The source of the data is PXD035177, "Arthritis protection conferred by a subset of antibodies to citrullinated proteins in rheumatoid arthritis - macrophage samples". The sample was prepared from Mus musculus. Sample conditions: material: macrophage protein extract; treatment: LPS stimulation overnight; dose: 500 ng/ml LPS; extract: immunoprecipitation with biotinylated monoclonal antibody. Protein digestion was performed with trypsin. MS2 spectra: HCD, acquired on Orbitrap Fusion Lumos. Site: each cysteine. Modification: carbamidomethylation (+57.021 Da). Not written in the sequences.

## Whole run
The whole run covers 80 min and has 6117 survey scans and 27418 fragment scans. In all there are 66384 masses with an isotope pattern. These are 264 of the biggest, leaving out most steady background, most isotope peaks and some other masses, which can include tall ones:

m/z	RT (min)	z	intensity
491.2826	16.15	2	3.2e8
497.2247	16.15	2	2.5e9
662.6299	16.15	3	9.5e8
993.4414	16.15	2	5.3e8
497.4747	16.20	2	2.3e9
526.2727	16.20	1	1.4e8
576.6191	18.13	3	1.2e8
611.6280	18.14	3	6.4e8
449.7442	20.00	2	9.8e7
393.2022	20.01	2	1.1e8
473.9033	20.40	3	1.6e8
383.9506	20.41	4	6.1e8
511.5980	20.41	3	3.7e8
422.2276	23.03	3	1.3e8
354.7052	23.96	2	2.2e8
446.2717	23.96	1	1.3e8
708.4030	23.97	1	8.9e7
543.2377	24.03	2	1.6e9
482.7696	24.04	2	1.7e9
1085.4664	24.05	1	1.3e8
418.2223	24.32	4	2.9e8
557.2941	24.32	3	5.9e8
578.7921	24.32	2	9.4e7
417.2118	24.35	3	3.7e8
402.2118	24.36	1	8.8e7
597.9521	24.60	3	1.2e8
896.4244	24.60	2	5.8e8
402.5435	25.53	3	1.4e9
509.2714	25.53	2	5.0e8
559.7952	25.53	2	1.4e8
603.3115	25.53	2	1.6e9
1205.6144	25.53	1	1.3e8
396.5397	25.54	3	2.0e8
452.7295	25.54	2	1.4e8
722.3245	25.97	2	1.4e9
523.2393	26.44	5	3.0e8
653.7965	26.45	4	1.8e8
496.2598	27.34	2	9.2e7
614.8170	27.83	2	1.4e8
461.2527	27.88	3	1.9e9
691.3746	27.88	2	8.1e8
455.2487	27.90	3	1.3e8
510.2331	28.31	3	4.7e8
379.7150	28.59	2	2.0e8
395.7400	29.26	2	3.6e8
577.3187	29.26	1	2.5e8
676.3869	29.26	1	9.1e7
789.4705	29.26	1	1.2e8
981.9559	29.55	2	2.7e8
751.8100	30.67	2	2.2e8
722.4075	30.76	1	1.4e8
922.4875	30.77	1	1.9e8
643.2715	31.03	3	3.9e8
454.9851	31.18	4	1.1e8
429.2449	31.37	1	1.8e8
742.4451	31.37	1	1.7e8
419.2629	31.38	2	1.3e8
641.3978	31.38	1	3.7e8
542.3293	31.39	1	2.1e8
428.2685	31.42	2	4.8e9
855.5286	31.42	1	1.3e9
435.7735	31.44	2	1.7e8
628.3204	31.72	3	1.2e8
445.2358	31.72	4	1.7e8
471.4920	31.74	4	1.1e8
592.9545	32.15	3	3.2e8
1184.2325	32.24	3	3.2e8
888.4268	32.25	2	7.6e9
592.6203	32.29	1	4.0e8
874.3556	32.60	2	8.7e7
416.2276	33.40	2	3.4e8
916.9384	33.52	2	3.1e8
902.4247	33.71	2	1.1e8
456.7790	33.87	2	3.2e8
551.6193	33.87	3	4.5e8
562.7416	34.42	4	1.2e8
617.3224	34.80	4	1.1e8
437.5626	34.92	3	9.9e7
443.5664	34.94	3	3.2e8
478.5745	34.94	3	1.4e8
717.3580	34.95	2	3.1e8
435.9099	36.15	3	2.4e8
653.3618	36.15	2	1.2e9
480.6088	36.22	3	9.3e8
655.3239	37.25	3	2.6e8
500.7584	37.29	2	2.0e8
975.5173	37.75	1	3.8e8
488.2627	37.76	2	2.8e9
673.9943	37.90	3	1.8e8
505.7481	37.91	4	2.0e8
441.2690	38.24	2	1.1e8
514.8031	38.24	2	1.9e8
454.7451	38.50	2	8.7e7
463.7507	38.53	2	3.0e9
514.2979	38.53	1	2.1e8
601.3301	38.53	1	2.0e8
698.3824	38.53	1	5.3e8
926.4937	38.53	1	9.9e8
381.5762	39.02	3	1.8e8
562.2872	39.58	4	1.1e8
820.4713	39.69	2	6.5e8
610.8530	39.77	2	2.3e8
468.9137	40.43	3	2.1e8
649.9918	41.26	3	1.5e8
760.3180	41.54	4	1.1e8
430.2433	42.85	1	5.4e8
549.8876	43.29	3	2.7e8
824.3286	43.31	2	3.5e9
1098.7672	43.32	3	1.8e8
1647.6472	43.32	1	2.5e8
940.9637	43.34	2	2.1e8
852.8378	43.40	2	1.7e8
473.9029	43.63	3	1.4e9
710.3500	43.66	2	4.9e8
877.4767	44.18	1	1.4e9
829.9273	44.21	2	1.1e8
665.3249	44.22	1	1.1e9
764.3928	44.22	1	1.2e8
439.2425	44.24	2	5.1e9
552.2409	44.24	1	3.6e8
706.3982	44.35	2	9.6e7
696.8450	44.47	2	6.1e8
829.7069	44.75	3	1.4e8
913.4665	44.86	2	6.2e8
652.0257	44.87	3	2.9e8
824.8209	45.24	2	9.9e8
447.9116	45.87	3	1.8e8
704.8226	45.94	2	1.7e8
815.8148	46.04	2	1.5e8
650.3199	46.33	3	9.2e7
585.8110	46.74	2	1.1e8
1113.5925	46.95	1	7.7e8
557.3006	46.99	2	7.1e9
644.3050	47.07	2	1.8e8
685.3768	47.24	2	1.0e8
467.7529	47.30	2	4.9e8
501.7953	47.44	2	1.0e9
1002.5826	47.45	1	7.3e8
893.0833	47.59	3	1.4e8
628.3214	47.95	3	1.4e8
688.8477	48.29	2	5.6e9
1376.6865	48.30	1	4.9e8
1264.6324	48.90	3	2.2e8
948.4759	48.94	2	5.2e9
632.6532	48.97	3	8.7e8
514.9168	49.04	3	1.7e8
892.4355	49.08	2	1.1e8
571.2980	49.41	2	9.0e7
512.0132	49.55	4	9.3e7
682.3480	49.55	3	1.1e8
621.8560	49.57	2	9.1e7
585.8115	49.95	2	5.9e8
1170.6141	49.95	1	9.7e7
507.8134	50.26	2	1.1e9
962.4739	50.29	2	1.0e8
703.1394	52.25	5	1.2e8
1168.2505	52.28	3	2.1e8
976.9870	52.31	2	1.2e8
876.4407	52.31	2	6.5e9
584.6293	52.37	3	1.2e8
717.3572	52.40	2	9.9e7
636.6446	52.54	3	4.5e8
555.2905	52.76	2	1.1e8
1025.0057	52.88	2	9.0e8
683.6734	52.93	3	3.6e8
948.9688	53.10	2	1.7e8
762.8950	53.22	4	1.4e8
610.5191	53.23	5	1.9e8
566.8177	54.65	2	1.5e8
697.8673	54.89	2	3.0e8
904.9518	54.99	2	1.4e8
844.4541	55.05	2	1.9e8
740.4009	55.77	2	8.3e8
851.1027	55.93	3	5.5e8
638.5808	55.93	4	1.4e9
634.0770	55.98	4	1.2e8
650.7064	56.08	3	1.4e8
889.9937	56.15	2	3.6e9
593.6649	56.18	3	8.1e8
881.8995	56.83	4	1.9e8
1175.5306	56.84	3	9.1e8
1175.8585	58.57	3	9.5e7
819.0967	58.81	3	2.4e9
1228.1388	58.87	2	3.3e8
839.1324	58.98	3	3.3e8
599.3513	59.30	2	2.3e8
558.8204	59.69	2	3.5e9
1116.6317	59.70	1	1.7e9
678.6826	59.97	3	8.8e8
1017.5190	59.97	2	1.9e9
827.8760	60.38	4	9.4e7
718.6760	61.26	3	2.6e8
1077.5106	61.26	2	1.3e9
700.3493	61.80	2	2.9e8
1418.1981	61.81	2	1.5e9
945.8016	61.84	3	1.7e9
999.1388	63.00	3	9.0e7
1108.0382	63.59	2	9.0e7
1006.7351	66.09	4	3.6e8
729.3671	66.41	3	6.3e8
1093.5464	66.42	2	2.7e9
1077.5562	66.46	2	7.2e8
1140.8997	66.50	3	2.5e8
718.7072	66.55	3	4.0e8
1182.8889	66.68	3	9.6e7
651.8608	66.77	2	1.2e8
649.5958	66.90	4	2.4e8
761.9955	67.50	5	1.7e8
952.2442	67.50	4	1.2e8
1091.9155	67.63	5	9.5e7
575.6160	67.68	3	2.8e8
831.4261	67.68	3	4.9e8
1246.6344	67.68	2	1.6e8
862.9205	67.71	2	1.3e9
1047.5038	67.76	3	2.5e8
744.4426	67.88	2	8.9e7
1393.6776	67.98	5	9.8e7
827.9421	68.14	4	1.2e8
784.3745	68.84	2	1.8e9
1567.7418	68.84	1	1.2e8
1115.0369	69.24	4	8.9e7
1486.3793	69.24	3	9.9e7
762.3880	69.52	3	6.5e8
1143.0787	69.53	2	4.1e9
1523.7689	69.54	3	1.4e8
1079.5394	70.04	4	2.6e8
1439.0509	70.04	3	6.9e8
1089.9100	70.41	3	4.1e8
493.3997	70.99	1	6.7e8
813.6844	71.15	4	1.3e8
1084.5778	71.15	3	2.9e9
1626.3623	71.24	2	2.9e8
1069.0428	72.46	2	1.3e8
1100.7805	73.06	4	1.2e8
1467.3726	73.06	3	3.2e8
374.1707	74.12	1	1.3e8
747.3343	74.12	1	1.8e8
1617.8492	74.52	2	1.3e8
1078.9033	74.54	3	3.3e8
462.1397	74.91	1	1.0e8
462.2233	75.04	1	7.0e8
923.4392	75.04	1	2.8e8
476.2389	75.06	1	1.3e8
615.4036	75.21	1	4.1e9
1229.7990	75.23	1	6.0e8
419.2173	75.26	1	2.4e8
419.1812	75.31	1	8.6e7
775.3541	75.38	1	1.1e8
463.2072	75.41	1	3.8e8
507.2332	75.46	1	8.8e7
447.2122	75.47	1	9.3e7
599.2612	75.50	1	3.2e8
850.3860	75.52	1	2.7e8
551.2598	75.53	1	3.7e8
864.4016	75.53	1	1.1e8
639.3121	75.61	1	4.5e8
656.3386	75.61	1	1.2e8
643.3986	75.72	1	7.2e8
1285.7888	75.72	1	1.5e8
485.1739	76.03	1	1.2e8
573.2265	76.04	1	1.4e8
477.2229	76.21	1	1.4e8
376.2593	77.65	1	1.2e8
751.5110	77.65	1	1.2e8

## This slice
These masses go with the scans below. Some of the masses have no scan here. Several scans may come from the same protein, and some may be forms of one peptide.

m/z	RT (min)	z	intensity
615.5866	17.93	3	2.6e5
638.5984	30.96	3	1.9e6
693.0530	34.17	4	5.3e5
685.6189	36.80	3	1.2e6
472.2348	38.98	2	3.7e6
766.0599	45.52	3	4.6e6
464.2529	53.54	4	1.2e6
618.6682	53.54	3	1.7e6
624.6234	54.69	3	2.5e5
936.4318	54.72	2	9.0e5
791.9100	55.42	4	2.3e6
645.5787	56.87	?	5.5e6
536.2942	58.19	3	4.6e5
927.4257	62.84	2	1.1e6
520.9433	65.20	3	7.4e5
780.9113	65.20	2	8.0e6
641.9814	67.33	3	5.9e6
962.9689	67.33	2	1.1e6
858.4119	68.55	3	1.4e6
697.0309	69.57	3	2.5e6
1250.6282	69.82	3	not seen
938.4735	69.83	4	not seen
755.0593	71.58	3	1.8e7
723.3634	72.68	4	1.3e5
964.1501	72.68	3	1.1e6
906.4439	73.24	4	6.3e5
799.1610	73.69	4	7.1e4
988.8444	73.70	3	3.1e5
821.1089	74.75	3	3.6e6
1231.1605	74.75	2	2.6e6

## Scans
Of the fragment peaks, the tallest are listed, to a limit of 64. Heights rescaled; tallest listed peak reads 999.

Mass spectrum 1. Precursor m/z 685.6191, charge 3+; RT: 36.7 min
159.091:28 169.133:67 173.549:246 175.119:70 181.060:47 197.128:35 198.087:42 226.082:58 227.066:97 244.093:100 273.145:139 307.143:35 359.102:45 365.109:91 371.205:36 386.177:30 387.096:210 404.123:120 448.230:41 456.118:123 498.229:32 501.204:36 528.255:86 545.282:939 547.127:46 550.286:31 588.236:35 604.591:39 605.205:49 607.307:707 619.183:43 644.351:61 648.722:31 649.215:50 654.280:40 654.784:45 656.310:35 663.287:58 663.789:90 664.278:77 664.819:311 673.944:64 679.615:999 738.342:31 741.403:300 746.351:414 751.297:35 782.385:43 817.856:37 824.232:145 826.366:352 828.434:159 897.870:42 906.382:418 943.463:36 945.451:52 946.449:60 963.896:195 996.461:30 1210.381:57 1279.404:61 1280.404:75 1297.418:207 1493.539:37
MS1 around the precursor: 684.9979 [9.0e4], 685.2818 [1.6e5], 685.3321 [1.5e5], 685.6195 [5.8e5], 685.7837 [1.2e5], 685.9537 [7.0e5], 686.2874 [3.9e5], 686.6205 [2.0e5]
Candidate sequences:
- QDCCYDNRDSPVPSWR: confident
From: 2'-5'-oligoadenylate synthase-like protein 1 (Oasl1, Q8VI94)
Fragment annotation: 175.12: y1 | 448.23: y3 | 545.28: y4 | 273.15: y4^2 | 644.35: y5 | 741.40: y6 | 371.21: y6^2 | 828.43: y7 | 943.46: y8 | 550.29: y9^2 | 607.31: y10^2 | 664.82: y11^2 | 746.35: y12^2 | 826.37: y13^2 | 906.38: y14^2 | 604.59: y14^3 | 963.90: y15^2 | 244.09: b2 | 404.12: b3 | 528.26: y4-NH3 | 656.31: y11-NH3^2 | 817.86: y13-NH3^2 | 897.87: y14-NH3^2 | 226.08: b2-H2O | 227.07: b2-NH3 | 387.10: b3-NH3 | 547.13: b4-NH3 | 824.23: b6-H2O | 1210.38: b9-NH3 | 605.21: b9-H2O^2 | 1297.42: b10-NH3 | 648.72: b10-H2O^2 | 649.22: b10-NH3^2 | 1493.54: b12-NH3 | 679.62: precursor-H2O^3 | 169.13: internal PV-CO | 197.13: internal PV | 386.18: internal DNR | 501.20: internal DNRD | 159.09: imm W

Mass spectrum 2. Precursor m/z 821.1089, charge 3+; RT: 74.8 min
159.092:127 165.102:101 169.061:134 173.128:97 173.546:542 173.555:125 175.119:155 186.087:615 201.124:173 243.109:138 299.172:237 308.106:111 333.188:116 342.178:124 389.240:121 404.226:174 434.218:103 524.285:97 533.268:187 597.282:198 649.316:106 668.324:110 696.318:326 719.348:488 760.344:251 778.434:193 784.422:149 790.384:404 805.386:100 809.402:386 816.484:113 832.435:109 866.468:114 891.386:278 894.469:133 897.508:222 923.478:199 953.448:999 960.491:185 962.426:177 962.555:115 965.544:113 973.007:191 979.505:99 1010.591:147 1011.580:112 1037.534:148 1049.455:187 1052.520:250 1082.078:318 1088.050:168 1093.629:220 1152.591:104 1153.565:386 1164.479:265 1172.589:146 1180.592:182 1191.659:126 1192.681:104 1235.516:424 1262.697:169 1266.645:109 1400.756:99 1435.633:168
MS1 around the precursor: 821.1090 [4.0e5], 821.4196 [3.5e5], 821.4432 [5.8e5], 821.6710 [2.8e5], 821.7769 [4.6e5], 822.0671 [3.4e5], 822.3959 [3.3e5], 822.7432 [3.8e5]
Candidate sequences:
- ANLPPLYALELLTVYAWEAGTR: confident
From: 2'-5'-oligoadenylate synthase-like protein 1 (Oasl1, Q8VI94)
Fragment annotation: 175.12: y1 | 333.19: y3 | 404.23: y4 | 533.27: y5 | 719.35: y6 | 790.38: y7 | 953.45: y8 | 1052.52: y9 | 1153.57: y10 | 1266.65: y11 | 1082.08: y19^2 | 186.09: b2 | 299.17: b3 | 169.06: b2-NH3 | 159.09: imm W

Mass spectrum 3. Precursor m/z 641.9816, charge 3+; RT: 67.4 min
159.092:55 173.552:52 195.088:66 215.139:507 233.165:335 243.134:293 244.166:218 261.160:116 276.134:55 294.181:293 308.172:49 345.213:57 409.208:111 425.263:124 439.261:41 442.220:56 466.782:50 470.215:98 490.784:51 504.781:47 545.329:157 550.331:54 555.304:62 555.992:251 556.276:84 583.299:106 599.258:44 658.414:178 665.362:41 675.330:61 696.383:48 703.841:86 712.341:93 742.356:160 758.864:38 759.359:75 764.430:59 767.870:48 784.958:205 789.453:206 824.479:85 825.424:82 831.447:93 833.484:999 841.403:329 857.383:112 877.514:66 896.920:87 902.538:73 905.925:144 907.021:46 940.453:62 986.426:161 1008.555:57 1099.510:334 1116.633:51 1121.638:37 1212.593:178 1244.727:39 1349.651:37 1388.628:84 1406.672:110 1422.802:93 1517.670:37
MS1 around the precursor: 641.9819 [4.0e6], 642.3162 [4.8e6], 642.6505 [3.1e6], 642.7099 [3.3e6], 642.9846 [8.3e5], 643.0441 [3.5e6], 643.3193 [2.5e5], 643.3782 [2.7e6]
Candidate sequences:
- LEFQGHILEDWFDFK: confident
From: 2'-5'-oligoadenylate synthase-like protein 1 (Oasl1, Q8VI94)
Fragment annotation: 294.18: y2 | 409.21: y3 | 556.28: y4 | 742.36: y5 | 857.38: y6 | 986.43: y7 | 1099.51: y8 | 1212.59: y9 | 1349.65: y10 | 675.33: y10^2 | 1406.67: y11 | 703.84: y11^2 | 767.87: y12^2 | 841.40: y13^2 | 905.93: y14^2 | 243.13: b2 | 712.34: b6 | 825.42: b7 | 758.86: y12-H2O^2 | 759.36: y12-NH3^2 | 896.92: y14-H2O^2 | 215.14: a2 | 195.09: internal GH | 276.13: internal FQ | 308.17: internal GHI | 470.22: internal FQGH | 159.09: imm W

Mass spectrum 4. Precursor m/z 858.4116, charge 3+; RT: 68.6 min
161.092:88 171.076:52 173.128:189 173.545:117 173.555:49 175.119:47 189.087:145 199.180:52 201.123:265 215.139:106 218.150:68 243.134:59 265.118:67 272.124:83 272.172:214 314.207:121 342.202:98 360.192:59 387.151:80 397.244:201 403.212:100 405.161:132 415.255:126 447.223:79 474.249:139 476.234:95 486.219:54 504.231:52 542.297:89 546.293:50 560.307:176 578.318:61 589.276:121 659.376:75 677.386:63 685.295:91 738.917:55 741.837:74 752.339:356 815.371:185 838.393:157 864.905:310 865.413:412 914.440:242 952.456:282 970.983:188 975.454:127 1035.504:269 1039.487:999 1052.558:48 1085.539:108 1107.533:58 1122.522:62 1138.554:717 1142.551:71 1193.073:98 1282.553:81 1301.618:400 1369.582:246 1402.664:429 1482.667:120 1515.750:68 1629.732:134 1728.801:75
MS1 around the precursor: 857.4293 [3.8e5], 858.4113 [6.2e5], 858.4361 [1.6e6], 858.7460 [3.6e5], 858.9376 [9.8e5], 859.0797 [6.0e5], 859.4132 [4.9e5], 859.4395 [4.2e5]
Candidate sequences:
- STTDVELVVFLSCFHSFQEEAK: confident
From: 2'-5'-oligoadenylate synthase-like protein 1 (Oasl1, Q8VI94)
Fragment annotation: 218.15: y2 | 476.23: y4 | 838.39: y7 | 975.45: y8 | 1122.52: y9 | 1282.55: y10 | 1369.58: y11 | 685.30: y11^2 | 1482.67: y12 | 741.84: y12^2 | 1629.73: y13 | 815.37: y13^2 | 1728.80: y14 | 864.91: y14^2 | 914.44: y15^2 | 970.98: y16^2 | 1035.50: y17^2 | 1142.55: y19^2 | 1193.07: y20^2 | 189.09: b2 | 405.16: b4 | 504.23: b5 | 201.12: y2-NH3 | 171.08: b2-H2O | 272.12: b3-H2O | 387.15: b4-H2O | 486.22: b5-H2O | 161.09: a2 | 342.20: internal VEL | 865.41: y14^2 isotope

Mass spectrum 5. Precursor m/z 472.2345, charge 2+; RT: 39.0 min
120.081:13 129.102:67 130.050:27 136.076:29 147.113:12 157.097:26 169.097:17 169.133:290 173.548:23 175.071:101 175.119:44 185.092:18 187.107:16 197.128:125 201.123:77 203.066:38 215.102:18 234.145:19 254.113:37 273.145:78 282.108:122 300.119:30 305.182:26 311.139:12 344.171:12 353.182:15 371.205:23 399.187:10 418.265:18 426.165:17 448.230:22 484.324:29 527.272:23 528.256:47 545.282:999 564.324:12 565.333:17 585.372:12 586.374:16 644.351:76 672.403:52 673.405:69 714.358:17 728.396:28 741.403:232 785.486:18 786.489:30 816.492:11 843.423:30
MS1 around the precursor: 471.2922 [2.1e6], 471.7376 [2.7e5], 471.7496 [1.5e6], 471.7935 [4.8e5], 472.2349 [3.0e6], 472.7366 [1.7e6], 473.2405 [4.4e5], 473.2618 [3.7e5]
Against scan 1, the neutral mass is about 1111.38 Da lighter. Shared peaks include scan 1's y1, y3, y4, y4^2, y5, y6 and y6^2.
Candidate sequences:
- DSPVPSWR: confident
From: 2'-5'-oligoadenylate synthase-like protein 1 (Oasl1, Q8VI94)
Fragment annotation: 175.12: y1 | 448.23: y3 | 545.28: y4 | 273.15: y4^2 | 644.35: y5 | 741.40: y6 | 371.21: y6^2 | 203.07: b2 | 300.12: b3 | 399.19: b4 | 344.17: y2-NH3 | 527.27: y4-H2O | 528.26: y4-NH3 | 282.11: b3-H2O | 175.07: a2 | 157.10: internal SP-CO | 169.13: internal PV-CO | 185.09: internal SP | 197.13: internal PV

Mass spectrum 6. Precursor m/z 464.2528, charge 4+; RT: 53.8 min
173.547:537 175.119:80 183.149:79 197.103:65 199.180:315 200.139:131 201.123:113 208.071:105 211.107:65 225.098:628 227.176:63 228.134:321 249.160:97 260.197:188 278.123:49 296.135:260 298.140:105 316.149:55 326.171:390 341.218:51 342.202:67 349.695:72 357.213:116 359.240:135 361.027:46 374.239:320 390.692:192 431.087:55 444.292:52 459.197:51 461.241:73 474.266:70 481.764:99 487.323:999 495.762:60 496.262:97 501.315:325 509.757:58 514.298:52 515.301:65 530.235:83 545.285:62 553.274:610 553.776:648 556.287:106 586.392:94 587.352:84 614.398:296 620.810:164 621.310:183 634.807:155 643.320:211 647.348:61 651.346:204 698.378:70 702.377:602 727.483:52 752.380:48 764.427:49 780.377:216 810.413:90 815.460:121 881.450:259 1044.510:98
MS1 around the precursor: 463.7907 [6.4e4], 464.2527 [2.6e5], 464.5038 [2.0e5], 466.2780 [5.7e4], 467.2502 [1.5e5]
Candidate sequences:
- SHAYAIHPLDYVLNLK: confident
From: 2'-5'-oligoadenylate synthase-like protein 1 (Oasl1, Q8VI94)
Fragment annotation: 260.20: y2 | 374.24: y3 | 487.32: y4 | 586.39: y5 | 815.46: y14^2 | 225.10: b2 | 296.14: b3 | 459.20: b4 | 530.24: b5 | 643.32: b6 | 780.38: b7 | 390.69: b7^2 | 495.76: b9^2 | 553.27: b10^2 | 634.81: b11^2 | 357.21: y3-NH3 | 278.12: b3-H2O | 197.10: a2 | 752.38: a7 | 326.17: internal PLD | 341.22: internal LNL | 553.78: b10^2 isotope

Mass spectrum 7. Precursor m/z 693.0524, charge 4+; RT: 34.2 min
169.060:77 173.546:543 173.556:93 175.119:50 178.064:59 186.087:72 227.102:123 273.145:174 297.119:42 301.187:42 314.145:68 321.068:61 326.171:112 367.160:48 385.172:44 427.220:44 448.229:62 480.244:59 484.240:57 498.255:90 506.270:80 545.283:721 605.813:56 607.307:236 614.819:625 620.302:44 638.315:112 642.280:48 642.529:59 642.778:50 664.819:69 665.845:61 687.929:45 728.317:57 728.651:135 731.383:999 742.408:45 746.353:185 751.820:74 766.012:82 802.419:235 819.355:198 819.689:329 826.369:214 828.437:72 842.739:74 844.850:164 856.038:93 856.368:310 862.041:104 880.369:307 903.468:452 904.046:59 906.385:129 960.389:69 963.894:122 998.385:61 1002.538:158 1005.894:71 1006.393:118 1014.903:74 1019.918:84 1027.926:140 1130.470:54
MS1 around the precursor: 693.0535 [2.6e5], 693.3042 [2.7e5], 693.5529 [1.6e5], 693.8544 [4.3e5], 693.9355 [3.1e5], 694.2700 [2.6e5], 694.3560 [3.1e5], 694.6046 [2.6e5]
Relative to scan 1, this peptide measures about 714.35 Da heavier. Shared peaks include that scan's y4^2, y7, y10^2, y11^2, y12^2, y13^2, y14^2 and y15^2.
Candidate sequences:
- ANQCLKQDCCYDNRDSPVPSWR: confident
From: 2'-5'-oligoadenylate synthase-like protein 1 (Oasl1, Q8VI94)
Fragment annotation: 175.12: y1 | 448.23: y3 | 545.28: y4 | 273.15: y4^2 | 828.44: y7 | 607.31: y10^2 | 664.82: y11^2 | 746.35: y12^2 | 826.37: y13^2 | 906.39: y14^2 | 963.89: y15^2 | 1027.93: y16^2 | 728.32: y17^3 | 766.01: y18^3 | 819.36: y19^3 | 862.04: y20^3 | 186.09: b2 | 314.15: b3 | 1014.90: b16^2 | 169.06: b2-NH3 | 297.12: b3-NH3 | 1005.89: b16-H2O^2 | 1006.39: b16-NH3^2 | 728.65: y17^3 isotope | 819.69: y19^3 isotope

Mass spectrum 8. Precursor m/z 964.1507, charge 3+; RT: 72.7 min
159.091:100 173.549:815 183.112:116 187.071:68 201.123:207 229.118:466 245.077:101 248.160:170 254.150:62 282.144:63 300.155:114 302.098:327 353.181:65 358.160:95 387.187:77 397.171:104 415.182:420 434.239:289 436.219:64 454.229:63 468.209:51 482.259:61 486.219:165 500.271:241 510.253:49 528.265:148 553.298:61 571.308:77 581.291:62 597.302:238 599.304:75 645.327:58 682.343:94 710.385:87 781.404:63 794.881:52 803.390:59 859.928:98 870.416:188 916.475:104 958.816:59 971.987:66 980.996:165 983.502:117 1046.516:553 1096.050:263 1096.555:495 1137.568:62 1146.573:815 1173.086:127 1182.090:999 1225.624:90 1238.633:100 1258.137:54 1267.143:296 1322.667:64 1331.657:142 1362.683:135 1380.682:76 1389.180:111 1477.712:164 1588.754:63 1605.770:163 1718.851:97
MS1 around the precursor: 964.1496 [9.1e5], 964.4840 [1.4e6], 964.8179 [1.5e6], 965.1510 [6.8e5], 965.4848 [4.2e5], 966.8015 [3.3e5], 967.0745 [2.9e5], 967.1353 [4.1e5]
Candidate sequences:
- LDEGLATVMELLQDHELLCIYWTK: confident
From: 2'-5'-oligoadenylate synthase-like protein 1 (Oasl1, Q8VI94)
Fragment annotation: 248.16: y2 | 434.24: y3 | 597.30: y4 | 710.39: y5 | 870.42: y6 | 983.50: y7 | 1225.62: y9 | 1362.68: y10 | 1477.71: y11 | 1605.77: y12 | 803.39: y12^2 | 1718.85: y13 | 859.93: y13^2 | 916.48: y14^2 | 981.00: y15^2 | 1046.52: y16^2 | 1096.05: y17^2 | 1146.57: y18^2 | 1182.09: y19^2 | 1238.63: y20^2 | 1267.14: y21^2 | 1331.66: y22^2 | 1389.18: y23^2 | 229.12: b2 | 358.16: b3 | 415.18: b4 | 528.27: b5 | 599.30: b6 | 1588.75: y12-NH3 | 794.88: y12-NH3^2 | 971.99: y15-H2O^2 | 1137.57: y18-H2O^2 | 1173.09: y19-H2O^2 | 1258.14: y21-H2O^2 | 1322.67: y22-H2O^2 | 397.17: b4-H2O | 510.25: b5-H2O | 581.29: b6-H2O | 682.34: b7-H2O | 781.40: b8-H2O | 201.12: a2 | 387.19: a4 | 500.27: a5 | 571.31: a6 | 187.07: internal EG | 245.08: internal DE | 282.14: internal EGL-H2O | 300.16: internal EGL | 302.10: internal DEG | 159.09: imm W | 1096.56: y17^2 isotope

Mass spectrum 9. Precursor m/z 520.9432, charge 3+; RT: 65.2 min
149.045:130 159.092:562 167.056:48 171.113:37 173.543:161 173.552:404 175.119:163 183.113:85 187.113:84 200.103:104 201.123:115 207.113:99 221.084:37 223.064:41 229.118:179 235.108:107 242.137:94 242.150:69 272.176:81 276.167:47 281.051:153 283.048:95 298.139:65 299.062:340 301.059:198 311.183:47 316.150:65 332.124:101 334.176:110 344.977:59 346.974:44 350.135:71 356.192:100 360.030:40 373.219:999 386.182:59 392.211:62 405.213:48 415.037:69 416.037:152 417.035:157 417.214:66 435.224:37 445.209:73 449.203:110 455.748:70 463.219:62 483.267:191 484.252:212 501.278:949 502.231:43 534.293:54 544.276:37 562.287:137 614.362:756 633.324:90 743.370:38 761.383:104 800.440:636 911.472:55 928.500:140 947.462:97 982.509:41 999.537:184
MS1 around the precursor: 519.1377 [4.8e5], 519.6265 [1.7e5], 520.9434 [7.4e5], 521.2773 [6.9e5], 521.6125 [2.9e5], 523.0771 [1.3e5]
Candidate sequences:
- LDSFVAQWLQPTR: confident
From: 2'-5'-oligoadenylate synthase-like protein 1 (Oasl1, Q8VI94)
Fragment annotation: 175.12: y1 | 276.17: y2 | 373.22: y3 | 187.11: y3^2 | 501.28: y4 | 614.36: y5 | 800.44: y6 | 928.50: y7 | 999.54: y8 | 229.12: b2 | 316.15: b3 | 463.22: b4 | 562.29: b5 | 633.32: b6 | 761.38: b7 | 947.46: b8 | 356.19: y3-NH3 | 483.27: y4-H2O | 484.25: y4-NH3 | 242.14: y4-H2O^2 | 392.21: y6-NH3^2 | 911.47: y7-NH3 | 455.75: y7-H2O^2 | 982.51: y8-NH3 | 298.14: b3-H2O | 445.21: b4-H2O | 544.28: b5-H2O | 743.37: b7-H2O | 201.12: a2 | 435.22: a4 | 534.29: a5 | 171.11: internal VA | 200.10: internal AQ | 207.11: internal SF-CO | 235.11: internal SF | 242.15: internal LQ | 332.12: internal DSF-H2O | 334.18: internal SFV | 350.14: internal DSF | 386.18: internal AQW | 405.21: internal SFVA | 449.20: internal DSFV | 159.09: imm W

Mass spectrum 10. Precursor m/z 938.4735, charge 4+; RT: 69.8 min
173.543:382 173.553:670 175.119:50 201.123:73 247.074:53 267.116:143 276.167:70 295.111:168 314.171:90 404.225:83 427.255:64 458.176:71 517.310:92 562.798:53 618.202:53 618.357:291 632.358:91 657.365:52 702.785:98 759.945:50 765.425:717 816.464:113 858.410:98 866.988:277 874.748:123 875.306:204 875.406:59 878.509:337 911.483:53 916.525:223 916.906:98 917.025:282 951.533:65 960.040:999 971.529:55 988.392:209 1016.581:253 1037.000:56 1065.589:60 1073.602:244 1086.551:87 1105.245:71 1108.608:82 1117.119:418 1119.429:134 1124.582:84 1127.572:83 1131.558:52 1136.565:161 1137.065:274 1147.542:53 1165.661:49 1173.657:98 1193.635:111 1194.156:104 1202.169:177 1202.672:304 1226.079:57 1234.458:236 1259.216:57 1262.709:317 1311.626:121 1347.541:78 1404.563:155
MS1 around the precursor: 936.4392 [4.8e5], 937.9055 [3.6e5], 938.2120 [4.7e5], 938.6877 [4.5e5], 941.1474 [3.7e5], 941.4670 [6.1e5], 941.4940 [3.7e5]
Candidate sequences:
- MYYCQELMDLGLSNLSVTNRVPSSLIFTIQTR selected as M+1: confident
From: 2'-5'-oligoadenylate synthase-like protein 1 (Oasl1, Q8VI94)
Fragment annotation: 175.12: y1 | 276.17: y2 | 404.23: y3 | 517.31: y4 | 618.36: y5 | 765.43: y6 | 878.51: y7 | 1165.66: y10 | 1262.71: y11 | 816.46: y14^2 | 866.99: y15^2 | 916.53: y16^2 | 960.04: y17^2 | 1016.58: y18^2 | 1073.60: y19^2 | 1117.12: y20^2 | 1173.66: y21^2 | 1202.17: y22^2 | 295.11: b2 | 458.18: b3 | 618.20: b4 | 875.31: b6 | 988.39: b7 | 1119.43: b8 | 1234.46: b9 | 1347.54: b10 | 1404.56: b11 | 951.53: y17-NH3^2 | 1108.61: y20-NH3^2 | 267.12: a2 | 201.12: internal LS | 247.07: internal MD | 917.03: y16^2 isotope | 1202.67: y22^2 isotope

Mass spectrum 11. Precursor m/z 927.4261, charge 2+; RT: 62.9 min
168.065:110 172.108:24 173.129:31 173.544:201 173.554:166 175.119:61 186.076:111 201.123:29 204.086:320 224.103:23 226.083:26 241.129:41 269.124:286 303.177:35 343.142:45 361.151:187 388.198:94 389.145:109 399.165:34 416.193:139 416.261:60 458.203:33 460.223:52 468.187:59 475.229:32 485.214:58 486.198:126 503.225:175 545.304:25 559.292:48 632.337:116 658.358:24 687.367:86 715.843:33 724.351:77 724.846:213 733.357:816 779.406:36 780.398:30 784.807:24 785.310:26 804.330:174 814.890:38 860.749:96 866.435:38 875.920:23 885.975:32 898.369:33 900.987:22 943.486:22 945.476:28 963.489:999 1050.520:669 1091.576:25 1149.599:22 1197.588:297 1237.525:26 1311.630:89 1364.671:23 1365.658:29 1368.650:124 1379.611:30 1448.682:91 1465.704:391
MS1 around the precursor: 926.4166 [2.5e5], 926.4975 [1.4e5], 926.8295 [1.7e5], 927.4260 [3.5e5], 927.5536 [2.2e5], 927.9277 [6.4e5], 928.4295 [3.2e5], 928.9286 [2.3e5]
Candidate sequences:
- AN[-17.0265]GYPGNFSPSFSELQR: leaning
From: 2'-5'-oligoadenylate synthase-like protein 1 (Oasl1, Q8VI94), if the peptide is right
Fragment annotation: 175.12: y1 | 303.18: y2 | 416.26: y3 | 545.30: y4 | 632.34: y5 | 779.41: y6 | 866.44: y7 | 963.49: y8 | 1050.52: y9 | 1197.59: y10 | 1311.63: y11 | 1368.65: y12 | 1465.70: y13 | 733.36: y13^2 | 814.89: y14^2 | 226.08: b3 | 389.15: b4 | 486.20: b5 | 804.33: b8 | 945.48: y8-H2O | 1448.68: y13-NH3 | 724.35: y13-H2O^2 | 724.85: y13-NH3^2 | 468.19: b5-H2O | 361.15: a4 | 458.20: a5 | 269.12: internal PGN | 416.19: internal PGNF | 503.23: internal PGNFS

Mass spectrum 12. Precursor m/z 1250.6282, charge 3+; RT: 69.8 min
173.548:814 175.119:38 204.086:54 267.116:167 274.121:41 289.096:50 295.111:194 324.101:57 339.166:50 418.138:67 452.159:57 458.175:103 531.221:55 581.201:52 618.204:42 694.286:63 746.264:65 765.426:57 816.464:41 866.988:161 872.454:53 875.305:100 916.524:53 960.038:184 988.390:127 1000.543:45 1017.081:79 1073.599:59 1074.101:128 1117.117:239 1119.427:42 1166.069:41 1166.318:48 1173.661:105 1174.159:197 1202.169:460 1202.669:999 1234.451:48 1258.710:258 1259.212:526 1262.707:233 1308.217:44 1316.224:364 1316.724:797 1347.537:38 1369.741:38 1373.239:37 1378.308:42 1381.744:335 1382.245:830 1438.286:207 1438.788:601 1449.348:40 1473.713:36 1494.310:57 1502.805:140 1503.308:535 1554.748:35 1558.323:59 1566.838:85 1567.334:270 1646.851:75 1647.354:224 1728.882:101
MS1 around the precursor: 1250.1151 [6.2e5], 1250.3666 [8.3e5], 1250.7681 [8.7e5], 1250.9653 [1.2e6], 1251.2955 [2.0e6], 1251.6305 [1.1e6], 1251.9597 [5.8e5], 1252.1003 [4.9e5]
Candidate sequences:
- MYYCQELMDLGLSNLSVTNRVPSSLIFTIQTR: confident
From: 2'-5'-oligoadenylate synthase-like protein 1 (Oasl1, Q8VI94)
Fragment annotation: 175.12: y1 | 765.43: y6 | 1262.71: y11 | 816.46: y14^2 | 866.99: y15^2 | 916.52: y16^2 | 960.04: y17^2 | 1073.60: y19^2 | 1117.12: y20^2 | 1173.66: y21^2 | 1202.17: y22^2 | 1258.71: y23^2 | 1316.22: y24^2 | 1381.74: y25^2 | 1438.29: y26^2 | 1502.81: y27^2 | 1566.84: y28^2 | 1646.85: y29^2 | 295.11: b2 | 458.18: b3 | 618.20: b4 | 746.26: b5 | 875.31: b6 | 988.39: b7 | 1119.43: b8 | 1234.45: b9 | 1347.54: b10 | 1373.24: y25-NH3^2 | 1558.32: y28-NH3^2 | 267.12: a2 | 418.14: internal CQE | 452.16: internal YCQ | 531.22: internal CQEL | 581.20: internal YCQE | 1074.10: y19^2 isotope | 1174.16: y21^2 isotope | 1202.67: y22^2 isotope | 1259.21: y23^2 isotope | 1316.72: y24^2 isotope | 1382.25: y25^2 isotope | 1438.79: y26^2 isotope | 1567.33: y28^2 isotope | 1647.35: y29^2 isotope

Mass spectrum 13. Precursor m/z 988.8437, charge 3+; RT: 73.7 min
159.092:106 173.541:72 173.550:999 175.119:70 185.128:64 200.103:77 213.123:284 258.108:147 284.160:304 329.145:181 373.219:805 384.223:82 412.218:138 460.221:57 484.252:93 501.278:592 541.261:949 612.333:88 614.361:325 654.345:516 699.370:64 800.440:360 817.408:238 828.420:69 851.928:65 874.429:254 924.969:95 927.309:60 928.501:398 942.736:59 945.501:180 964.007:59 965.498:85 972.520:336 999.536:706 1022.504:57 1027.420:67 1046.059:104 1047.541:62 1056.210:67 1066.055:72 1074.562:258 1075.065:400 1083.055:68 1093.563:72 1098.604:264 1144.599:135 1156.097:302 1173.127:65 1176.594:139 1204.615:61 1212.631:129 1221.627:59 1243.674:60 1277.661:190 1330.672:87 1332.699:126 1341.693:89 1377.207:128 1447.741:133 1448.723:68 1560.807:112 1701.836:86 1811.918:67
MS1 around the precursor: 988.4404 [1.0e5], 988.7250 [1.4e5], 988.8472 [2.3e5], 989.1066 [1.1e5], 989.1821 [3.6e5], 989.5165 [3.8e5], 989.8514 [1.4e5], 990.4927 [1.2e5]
Compared with scan 9, the neutral mass is about 1403.70 Da heavier. The peaks in common include scan 9's y1, y3, y4, y5, y6, y7 and y8.
Candidate sequences:
- [+42.0106]-AVAQELYGFPASKLDSFVAQWLQPTR: confident
From: 2'-5'-oligoadenylate synthase-like protein 1 (Oasl1, Q8VI94)
Fragment annotation: 175.12: y1 | 373.22: y3 | 501.28: y4 | 614.36: y5 | 800.44: y6 | 928.50: y7 | 999.54: y8 | 1098.60: y9 | 1332.70: y11 | 1447.74: y12 | 1560.81: y13 | 972.52: y17^2 | 1046.06: y18^2 | 1074.56: y19^2 | 1156.10: y20^2 | 1212.63: y21^2 | 213.12: b2 | 284.16: b3 | 412.22: b4 | 541.26: b5 | 654.35: b6 | 817.41: b7 | 874.43: b8 | 1083.06: b20^2 | 484.25: y4-NH3 | 964.01: y17-NH3^2 | 1066.06: y19-NH3^2 | 1701.84: b16-H2O | 924.97: b17-H2O^2 | 185.13: a2 | 384.22: a4 | 200.10: internal AQ | 258.11: internal QE | 329.15: internal AQE | 612.33: internal PASKLD | 159.09: imm W | 1075.07: y19^2 isotope

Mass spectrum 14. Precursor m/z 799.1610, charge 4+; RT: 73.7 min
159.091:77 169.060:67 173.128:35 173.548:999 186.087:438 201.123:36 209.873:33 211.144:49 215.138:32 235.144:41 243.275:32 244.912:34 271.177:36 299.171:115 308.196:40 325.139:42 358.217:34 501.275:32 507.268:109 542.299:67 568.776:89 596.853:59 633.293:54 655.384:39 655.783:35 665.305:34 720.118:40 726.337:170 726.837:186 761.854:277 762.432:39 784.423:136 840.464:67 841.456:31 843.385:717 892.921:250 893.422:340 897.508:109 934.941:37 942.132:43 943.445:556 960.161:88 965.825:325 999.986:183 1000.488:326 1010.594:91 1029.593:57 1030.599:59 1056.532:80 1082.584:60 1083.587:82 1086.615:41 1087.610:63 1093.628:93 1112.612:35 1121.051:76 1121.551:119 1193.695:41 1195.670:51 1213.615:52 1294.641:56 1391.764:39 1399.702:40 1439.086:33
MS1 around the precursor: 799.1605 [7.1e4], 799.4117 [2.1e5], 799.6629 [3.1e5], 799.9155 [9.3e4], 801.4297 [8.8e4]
Candidate sequences:
- ANLPPLYALELLTVYAWEAGTREDANFR: confident
From: 2'-5'-oligoadenylate synthase-like protein 1 (Oasl1, Q8VI94)
Fragment annotation: 507.27: y4 | 568.78: y10^2 | 633.29: y11^2 | 726.34: y12^2 | 761.85: y13^2 | 843.39: y14^2 | 892.92: y15^2 | 943.45: y16^2 | 999.99: y17^2 | 1056.53: y18^2 | 1121.05: y19^2 | 1294.64: y22^2 | 1399.70: y24^2 | 965.83: y25^3 | 186.09: b2 | 299.17: b3 | 840.46: b8 | 1082.58: b10 | 1195.67: b11 | 169.06: b2-NH3 | 271.18: a3 | 173.13: internal TV-CO | 201.12: internal TV | 211.14: internal LP | 215.14: internal LT | 308.20: internal LPP | 542.30: internal PPLYA | 655.38: internal PPLYAL | 159.09: imm W | 726.84: y12^2 isotope | 893.42: y15^2 isotope | 1000.49: y17^2 isotope | 1121.55: y19^2 isotope

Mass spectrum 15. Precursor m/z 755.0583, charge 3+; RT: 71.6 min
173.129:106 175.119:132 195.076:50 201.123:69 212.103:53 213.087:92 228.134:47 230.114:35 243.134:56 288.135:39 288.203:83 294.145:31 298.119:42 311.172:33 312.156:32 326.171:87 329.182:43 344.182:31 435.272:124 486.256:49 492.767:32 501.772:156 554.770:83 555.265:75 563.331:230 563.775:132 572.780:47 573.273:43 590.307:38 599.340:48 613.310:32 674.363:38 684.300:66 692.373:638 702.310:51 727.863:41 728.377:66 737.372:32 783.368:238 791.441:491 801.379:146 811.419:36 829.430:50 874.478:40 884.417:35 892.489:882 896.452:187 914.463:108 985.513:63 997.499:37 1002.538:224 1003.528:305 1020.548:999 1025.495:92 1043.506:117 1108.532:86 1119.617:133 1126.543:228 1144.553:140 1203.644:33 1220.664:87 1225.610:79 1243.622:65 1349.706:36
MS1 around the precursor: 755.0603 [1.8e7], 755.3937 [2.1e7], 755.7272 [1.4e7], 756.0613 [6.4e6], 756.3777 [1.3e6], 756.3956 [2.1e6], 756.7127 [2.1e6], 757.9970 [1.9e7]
Candidate sequences:
- EWKEEVLETVQTVEQFLR: confident
From: 2'-5'-oligoadenylate synthase-like protein 1 (Oasl1, Q8VI94)
Fragment annotation: 175.12: y1 | 288.20: y2 | 435.27: y3 | 563.33: y4 | 692.37: y5 | 791.44: y6 | 892.49: y7 | 1020.55: y8 | 1119.62: y9 | 1220.66: y10 | 1349.71: y11 | 573.27: b4 | 702.31: b5 | 801.38: b6 | 914.46: b7 | 1043.51: b8 | 1144.55: b9 | 572.78: b9^2 | 1243.62: b10 | 674.36: y5-H2O | 874.48: y7-H2O | 1002.54: y8-H2O | 1003.53: y8-NH3 | 501.77: y8-H2O^2 | 1203.64: y10-NH3 | 298.12: b2-H2O | 684.30: b5-H2O | 783.37: b6-H2O | 896.45: b7-H2O | 1025.50: b8-H2O | 1126.54: b9-H2O | 563.78: b9-H2O^2 | 1225.61: b10-H2O | 613.31: b10-H2O^2 | 727.86: b12-H2O^2 | 288.14: a2 | 173.13: internal TV-CO | 201.12: internal TV | 212.10: internal QT-H2O | 228.13: internal VQ | 230.11: internal QT | 243.13: internal LE | 311.17: internal TVQ-H2O | 326.17: internal LET-H2O | 329.18: internal TVQ | 344.18: internal LET | 486.26: internal KEEV

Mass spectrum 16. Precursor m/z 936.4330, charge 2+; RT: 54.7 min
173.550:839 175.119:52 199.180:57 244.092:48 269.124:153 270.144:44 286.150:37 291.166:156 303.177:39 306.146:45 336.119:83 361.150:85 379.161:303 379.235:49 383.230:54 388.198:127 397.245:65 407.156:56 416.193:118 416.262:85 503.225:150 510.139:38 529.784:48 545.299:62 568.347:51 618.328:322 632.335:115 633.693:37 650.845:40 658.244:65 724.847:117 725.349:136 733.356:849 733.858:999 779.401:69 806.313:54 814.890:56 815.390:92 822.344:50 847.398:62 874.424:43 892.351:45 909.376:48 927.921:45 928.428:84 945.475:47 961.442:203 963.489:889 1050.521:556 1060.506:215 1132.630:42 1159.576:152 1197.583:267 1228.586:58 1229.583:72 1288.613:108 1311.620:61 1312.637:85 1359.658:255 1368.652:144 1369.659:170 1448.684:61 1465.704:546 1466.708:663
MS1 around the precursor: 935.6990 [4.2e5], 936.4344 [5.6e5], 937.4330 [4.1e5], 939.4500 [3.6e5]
Candidate sequences:
- AN[+0.9840]GYPGNFSPSFSELQR: confident
From: 2'-5'-oligoadenylate synthase-like protein 1 (Oasl1, Q8VI94)
Fragment annotation: 175.12: y1 | 303.18: y2 | 416.26: y3 | 545.30: y4 | 632.34: y5 | 779.40: y6 | 963.49: y8 | 1050.52: y9 | 1197.58: y10 | 1311.62: y11 | 1368.65: y12 | 1465.70: y13 | 733.36: y13^2 | 814.89: y14^2 | 244.09: b3 | 407.16: b4 | 822.34: b8 | 909.38: b9 | 286.15: y2-NH3 | 945.48: y8-H2O | 1448.68: y13-NH3 | 724.85: y13-NH3^2 | 658.24: b7-NH3 | 892.35: b9-NH3 | 379.16: a4 | 927.92: precursor-NH3^2 | 269.12: internal PGN | 336.12: internal N[+0.9840]GY | 416.19: internal PGNF | 503.23: internal PGNFS | 725.35: y13-NH3^2 isotope | 733.86: y13^2 isotope | 815.39: y14^2 isotope | 928.43: precursor-NH3^2 isotope | 1369.66: y12 isotope | 1466.71: y13 isotope

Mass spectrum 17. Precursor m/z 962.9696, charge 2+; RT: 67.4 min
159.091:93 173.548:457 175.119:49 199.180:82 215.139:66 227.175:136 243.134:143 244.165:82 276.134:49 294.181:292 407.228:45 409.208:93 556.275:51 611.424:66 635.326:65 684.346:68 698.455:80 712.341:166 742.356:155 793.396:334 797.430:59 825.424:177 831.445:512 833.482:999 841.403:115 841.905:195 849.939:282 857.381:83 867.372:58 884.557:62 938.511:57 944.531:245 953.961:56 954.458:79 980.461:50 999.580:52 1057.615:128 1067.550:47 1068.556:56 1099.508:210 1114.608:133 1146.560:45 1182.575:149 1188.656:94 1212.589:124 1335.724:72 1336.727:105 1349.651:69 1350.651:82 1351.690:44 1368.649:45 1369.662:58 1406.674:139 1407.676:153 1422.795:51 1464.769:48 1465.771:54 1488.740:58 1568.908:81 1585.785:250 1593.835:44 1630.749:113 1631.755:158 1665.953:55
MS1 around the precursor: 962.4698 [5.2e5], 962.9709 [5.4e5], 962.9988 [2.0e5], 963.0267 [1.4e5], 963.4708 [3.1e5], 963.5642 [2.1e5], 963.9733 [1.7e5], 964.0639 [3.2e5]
Candidate sequences:
- LEFQGHILEDWFDFK selected as M+1: confident
From: 2'-5'-oligoadenylate synthase-like protein 1 (Oasl1, Q8VI94)
Fragment annotation: 294.18: y2 | 409.21: y3 | 556.28: y4 | 742.36: y5 | 857.38: y6 | 1099.51: y8 | 1212.59: y9 | 1349.65: y10 | 1406.67: y11 | 841.40: y13^2 | 243.13: b2 | 712.34: b6 | 825.42: b7 | 938.51: b8 | 1067.55: b9 | 1182.58: b10 | 1368.65: b11 | 1630.75: b13 | 1350.65: b11-H2O | 215.14: a2 | 684.35: a6 | 797.43: a7 | 953.96: precursor-NH3^2 | 159.09: imm W | 841.91: y13^2 isotope | 954.46: precursor-NH3^2 isotope | 1068.56: b9 isotope | 1369.66: b11 isotope | 1407.68: y11 isotope | 1631.76: b13 isotope

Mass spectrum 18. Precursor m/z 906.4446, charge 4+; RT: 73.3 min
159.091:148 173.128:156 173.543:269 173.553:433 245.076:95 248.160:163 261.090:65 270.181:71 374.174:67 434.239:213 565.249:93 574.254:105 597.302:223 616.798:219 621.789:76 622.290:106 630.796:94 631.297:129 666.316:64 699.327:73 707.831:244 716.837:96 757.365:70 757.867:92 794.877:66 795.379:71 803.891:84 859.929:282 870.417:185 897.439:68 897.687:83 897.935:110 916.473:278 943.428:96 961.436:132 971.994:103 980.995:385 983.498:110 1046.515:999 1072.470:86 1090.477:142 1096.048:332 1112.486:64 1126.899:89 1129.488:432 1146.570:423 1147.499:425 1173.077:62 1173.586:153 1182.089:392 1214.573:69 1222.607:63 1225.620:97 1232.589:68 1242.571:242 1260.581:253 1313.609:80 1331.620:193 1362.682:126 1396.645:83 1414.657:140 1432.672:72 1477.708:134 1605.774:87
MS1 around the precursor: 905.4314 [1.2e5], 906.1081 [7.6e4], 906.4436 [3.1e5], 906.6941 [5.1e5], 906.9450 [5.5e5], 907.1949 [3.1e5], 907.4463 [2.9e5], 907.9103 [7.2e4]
Against scan 8, the neutral mass is about 732.32 Da heavier. Shared peaks include scan 8's y12, y13^2, y14^2, y15^2, y16^2, y17^2, y18^2 and y19^2. Shifted by that mass: scan 8's b2 to 961.44 (b8 here), b3 to 1090.48 (b9 here), b4 to 1147.50 (b10 here), b5 to 1260.58 (b11 here), b6 to 1331.62 (b12 here).
Candidate sequences:
- EDANFRLDEGLATVMELLQDHELLCIYWTK: confident
From: 2'-5'-oligoadenylate synthase-like protein 1 (Oasl1, Q8VI94)
Fragment annotation: 248.16: y2 | 434.24: y3 | 597.30: y4 | 870.42: y6 | 983.50: y7 | 1225.62: y9 | 1362.68: y10 | 1477.71: y11 | 1605.77: y12 | 859.93: y13^2 | 916.47: y14^2 | 981.00: y15^2 | 1046.52: y16^2 | 1096.05: y17^2 | 1146.57: y18^2 | 1182.09: y19^2 | 1126.90: y28^3 | 245.08: b2 | 961.44: b8 | 1090.48: b9 | 1147.50: b10 | 574.25: b10^2 | 1260.58: b11 | 630.80: b11^2 | 1331.62: b12 | 666.32: b12^2 | 1432.67: b13 | 716.84: b13^2 | 794.88: y12-NH3^2 | 971.99: y15-H2O^2 | 1173.08: y19-H2O^2 | 1173.59: y19-NH3^2 | 943.43: b8-H2O | 1072.47: b9-H2O | 1129.49: b10-H2O | 565.25: b10-H2O^2 | 1242.57: b11-H2O | 621.79: b11-H2O^2 | 1313.61: b12-H2O | 1414.66: b13-H2O | 707.83: b13-H2O^2 | 757.37: b14-H2O^2 | 1232.59: a11 | 261.09: internal ME | 374.17: internal MEL | 159.09: imm W | 622.29: b11-H2O^2 isotope | 631.30: b11^2 isotope | 757.87: b14-H2O^2 isotope | 795.38: y12-NH3^2 isotope

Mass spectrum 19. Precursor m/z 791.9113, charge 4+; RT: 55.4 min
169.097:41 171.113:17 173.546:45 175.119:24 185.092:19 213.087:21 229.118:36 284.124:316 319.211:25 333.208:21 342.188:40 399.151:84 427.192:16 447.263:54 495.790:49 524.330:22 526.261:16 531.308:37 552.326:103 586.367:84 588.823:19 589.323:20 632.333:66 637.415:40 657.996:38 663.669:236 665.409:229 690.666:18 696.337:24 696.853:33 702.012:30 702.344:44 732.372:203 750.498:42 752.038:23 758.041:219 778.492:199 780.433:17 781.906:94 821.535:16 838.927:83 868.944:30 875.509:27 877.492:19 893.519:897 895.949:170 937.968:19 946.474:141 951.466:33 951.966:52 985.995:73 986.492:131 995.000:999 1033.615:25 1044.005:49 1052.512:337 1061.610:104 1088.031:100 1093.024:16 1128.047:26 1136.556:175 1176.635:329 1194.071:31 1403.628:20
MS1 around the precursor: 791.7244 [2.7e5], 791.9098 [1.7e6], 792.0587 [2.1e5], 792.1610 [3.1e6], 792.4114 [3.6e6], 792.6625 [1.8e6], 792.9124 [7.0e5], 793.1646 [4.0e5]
Candidate sequences:
- GQRPIILDPADPTNNVAEGYRWDIVAQR: confident
From: 2'-5'-oligoadenylate synthase-like protein 1 (Oasl1, Q8VI94)
Fragment annotation: 175.12: y1 | 586.37: y5 | 632.33: y10^2 | 696.85: y11^2 | 732.37: y12^2 | 781.91: y13^2 | 838.93: y14^2 | 895.95: y15^2 | 946.47: y16^2 | 995.00: y17^2 | 663.67: y17^3 | 1052.51: y18^2 | 702.01: y18^3 | 1088.03: y19^2 | 1136.56: y20^2 | 758.04: y20^3 | 1194.07: y21^2 | 342.19: b3 | 552.33: b5 | 665.41: b6 | 333.21: b6^2 | 778.49: b7 | 893.52: b8 | 447.26: b8^2 | 495.79: b9^2 | 1061.61: b10 | 531.31: b10^2 | 1176.64: b11 | 588.82: b11^2 | 937.97: y16-NH3^2 | 986.00: y17-H2O^2 | 986.49: y17-NH3^2 | 1044.01: y18-NH3^2 | 1128.05: y20-NH3^2 | 875.51: b8-H2O | 524.33: a5 | 637.42: a6 | 750.50: a7 | 1033.62: a10 | 169.10: internal PA | 171.11: internal VA | 185.09: internal DP-CO | 213.09: internal DP | 229.12: internal LD | 284.12: internal DPA | 399.15: internal DPAD | 427.19: internal PTNN | 526.26: internal PTNNV | 589.32: b11^2 isotope | 702.34: y18^3 isotope

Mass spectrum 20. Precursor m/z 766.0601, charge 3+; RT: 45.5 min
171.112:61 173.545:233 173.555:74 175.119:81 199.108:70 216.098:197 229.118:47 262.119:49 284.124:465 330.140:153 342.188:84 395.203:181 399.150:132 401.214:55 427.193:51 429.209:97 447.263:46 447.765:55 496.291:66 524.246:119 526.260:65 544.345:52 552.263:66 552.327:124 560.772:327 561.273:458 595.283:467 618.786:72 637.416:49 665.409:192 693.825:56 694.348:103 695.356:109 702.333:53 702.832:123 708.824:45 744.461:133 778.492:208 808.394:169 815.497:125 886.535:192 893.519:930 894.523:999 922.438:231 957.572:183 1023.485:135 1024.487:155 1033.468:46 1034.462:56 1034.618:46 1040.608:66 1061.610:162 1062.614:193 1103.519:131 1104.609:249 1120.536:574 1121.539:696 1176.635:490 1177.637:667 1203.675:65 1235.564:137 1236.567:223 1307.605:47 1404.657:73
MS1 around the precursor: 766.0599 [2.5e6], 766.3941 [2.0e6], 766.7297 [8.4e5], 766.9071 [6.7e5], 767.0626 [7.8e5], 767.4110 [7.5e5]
Against scan 19, this peptide measures about 868.46 Da lighter. Recurring here: scan 19's b5, b6, b7, b8, b8^2, b10, b11 and y1. Shifted by that mass, divided by the ion's charge: scan 19's y17^2 to 560.77 (y10^2 here), y20^2 to 702.33 (y13^2 here).
Candidate sequences:
- GQRPIILDPADPTNNVAEGYR: confident
From: 2'-5'-oligoadenylate synthase-like protein 1 (Oasl1, Q8VI94)
Fragment annotation: 175.12: y1 | 395.20: y3 | 524.25: y4 | 595.28: y5 | 694.35: y6 | 808.39: y7 | 922.44: y8 | 1023.49: y9 | 1120.54: y10 | 560.77: y10^2 | 1235.56: y11 | 702.33: y13^2 | 342.19: b3 | 552.33: b5 | 665.41: b6 | 778.49: b7 | 893.52: b8 | 447.26: b8^2 | 1061.61: b10 | 1176.64: b11 | 1103.52: y10-NH3 | 552.26: y10-NH3^2 | 637.42: a6 | 171.11: internal VA | 199.11: internal PT | 229.12: internal LD | 284.12: internal DPA | 399.15: internal DPAD | 427.19: internal PTNN | 526.26: internal PTNNV | 894.52: b8 isotope | 1024.49: y9 isotope | 1062.61: b10 isotope | 1121.54: y10 isotope | 1177.64: b11 isotope
Looks chimeric with: SQNVM[+15.9949]AAASIANIVK, 2+, precursor 766.91. Ions: 216.10: b2 | 330.14: b3 | 429.21: b4 | 544.35: y5 | 744.46: y7 | 815.50: y8 | 886.54: y9 | 957.57: y10 | 1104.61: y11 | 1203.68: y12

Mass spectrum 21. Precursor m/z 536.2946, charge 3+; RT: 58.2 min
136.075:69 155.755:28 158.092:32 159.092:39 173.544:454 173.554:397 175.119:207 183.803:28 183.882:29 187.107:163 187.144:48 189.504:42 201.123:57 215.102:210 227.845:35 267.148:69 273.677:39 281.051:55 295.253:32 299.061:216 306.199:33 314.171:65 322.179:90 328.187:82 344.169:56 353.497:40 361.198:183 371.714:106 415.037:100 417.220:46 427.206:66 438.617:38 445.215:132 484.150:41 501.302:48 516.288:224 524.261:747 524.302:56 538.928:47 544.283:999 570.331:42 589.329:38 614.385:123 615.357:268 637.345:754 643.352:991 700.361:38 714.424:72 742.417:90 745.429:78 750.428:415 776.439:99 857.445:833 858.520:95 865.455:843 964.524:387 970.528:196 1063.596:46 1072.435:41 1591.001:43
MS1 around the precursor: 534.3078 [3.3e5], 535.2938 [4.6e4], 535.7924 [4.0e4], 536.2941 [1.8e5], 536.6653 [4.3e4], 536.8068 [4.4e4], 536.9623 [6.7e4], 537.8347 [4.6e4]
Candidate sequences:
- RGSGSVVVDLLYWR: confident
From: Isoform B of Reticulon-4 (Rtn4, Q99P72-5)
Fragment annotation: 175.12: y1 | 361.20: y2 | 524.26: y3 | 637.35: y4 | 750.43: y5 | 865.46: y6 | 964.52: y7 | 1063.60: y8 | 445.22: b5 | 544.28: b6 | 643.35: b7 | 322.18: b7^2 | 742.42: b8 | 371.71: b8^2 | 857.45: b9 | 970.53: b10 | 158.09: y1-NH3 | 344.17: y2-NH3 | 427.21: b5-H2O | 417.22: a5 | 516.29: a6 | 615.36: a7 | 714.42: a8 | 187.11: internal SV | 215.10: internal VD | 314.17: internal VVD | 328.19: internal VDL | 136.08: imm Y | 159.09: imm W

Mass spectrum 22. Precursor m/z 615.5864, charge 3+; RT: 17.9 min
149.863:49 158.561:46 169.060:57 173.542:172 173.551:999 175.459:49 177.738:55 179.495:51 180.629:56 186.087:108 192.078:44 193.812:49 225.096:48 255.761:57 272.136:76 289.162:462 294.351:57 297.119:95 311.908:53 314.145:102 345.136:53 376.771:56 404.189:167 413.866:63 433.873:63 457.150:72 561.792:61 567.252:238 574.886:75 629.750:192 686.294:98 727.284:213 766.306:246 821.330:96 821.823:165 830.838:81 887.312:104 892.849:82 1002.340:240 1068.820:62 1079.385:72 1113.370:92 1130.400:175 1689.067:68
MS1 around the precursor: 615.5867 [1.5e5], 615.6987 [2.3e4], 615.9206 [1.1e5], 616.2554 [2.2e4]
Candidate sequences:
- ANQCLKQDCCYDNR: confident
From: 2'-5'-oligoadenylate synthase-like protein 1 (Oasl1, Q8VI94)
Fragment annotation: 289.16: y2 | 404.19: y3 | 567.25: y4 | 727.28: y5 | 887.31: y6 | 1002.34: y7 | 1130.40: y8 | 629.75: y9^2 | 686.29: y10^2 | 766.31: y11^2 | 186.09: b2 | 314.15: b3 | 272.14: y2-NH3 | 1113.37: y8-NH3 | 821.33: y12-H2O^2 | 821.82: y12-NH3^2 | 169.06: b2-NH3 | 297.12: b3-NH3 | 457.15: b4-NH3

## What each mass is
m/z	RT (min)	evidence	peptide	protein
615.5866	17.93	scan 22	ANQCLKQDCCYDNR	Oasl1
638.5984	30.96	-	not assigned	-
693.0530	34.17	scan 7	ANQCLKQDCCYDNRDSPVPSWR	Oasl1
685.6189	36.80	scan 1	QDCCYDNRDSPVPSWR	Oasl1
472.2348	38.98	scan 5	DSPVPSWR	Oasl1
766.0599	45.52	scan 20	GQRPIILDPADPTNNVAEGYR	Oasl1
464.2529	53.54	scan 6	SHAYAIHPLDYVLNLK	Oasl1
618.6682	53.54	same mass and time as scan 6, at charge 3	SHAYAIHPLDYVLNLK	Oasl1
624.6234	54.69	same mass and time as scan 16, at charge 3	AN[+0.9840]GYPGNFSPSFSELQR	Oasl1
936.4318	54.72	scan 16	AN[+0.9840]GYPGNFSPSFSELQR	Oasl1
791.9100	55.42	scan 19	GQRPIILDPADPTNNVAEGYRWDIVAQR	Oasl1
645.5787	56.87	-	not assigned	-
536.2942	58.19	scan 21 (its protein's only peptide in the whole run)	RGSGSVVVDLLYWR	Rtn4 (rests on one peptide)
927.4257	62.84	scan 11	AN[-17.0265]GYPGNFSPSFSELQR (uncertain)	Oasl1, if the peptide is right
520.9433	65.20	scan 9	LDSFVAQWLQPTR	Oasl1
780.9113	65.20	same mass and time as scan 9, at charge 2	LDSFVAQWLQPTR	Oasl1
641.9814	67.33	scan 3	LEFQGHILEDWFDFK	Oasl1
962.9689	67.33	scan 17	LEFQGHILEDWFDFK selected as M+1	Oasl1
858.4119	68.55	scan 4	STTDVELVVFLSCFHSFQEEAK	Oasl1
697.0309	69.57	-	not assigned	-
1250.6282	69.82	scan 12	MYYCQELMDLGLSNLSVTNRVPSSLIFTIQTR	Oasl1
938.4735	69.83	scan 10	MYYCQELMDLGLSNLSVTNRVPSSLIFTIQTR selected as M+1	Oasl1
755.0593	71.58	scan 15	EWKEEVLETVQTVEQFLR	Oasl1
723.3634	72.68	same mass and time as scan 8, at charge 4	LDEGLATVMELLQDHELLCIYWTK	Oasl1
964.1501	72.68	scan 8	LDEGLATVMELLQDHELLCIYWTK	Oasl1
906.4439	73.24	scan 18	EDANFRLDEGLATVMELLQDHELLCIYWTK	Oasl1
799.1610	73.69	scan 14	ANLPPLYALELLTVYAWEAGTREDANFR	Oasl1
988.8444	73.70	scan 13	[+42.0106]-AVAQELYGFPASKLDSFVAQWLQPTR	Oasl1
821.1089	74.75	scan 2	ANLPPLYALELLTVYAWEAGTR	Oasl1
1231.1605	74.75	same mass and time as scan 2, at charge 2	ANLPPLYALELLTVYAWEAGTR	Oasl1

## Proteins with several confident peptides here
- Scans 1, 2, 3, 4, 5, 6, 7, 8, 9, 10, 12, 13, 14, 15, 16, 17, 18, 19, 20 and 22: 18 peptides of 2'-5'-oligoadenylate synthase-like protein 1 (Oasl1, Q8VI94). These scans cover residues 2-45, 78-99, 112-143, 176-192, 224-275, 294-343, 441-456 and 472-486 of its 511 residues. Scan 11 may belong here too.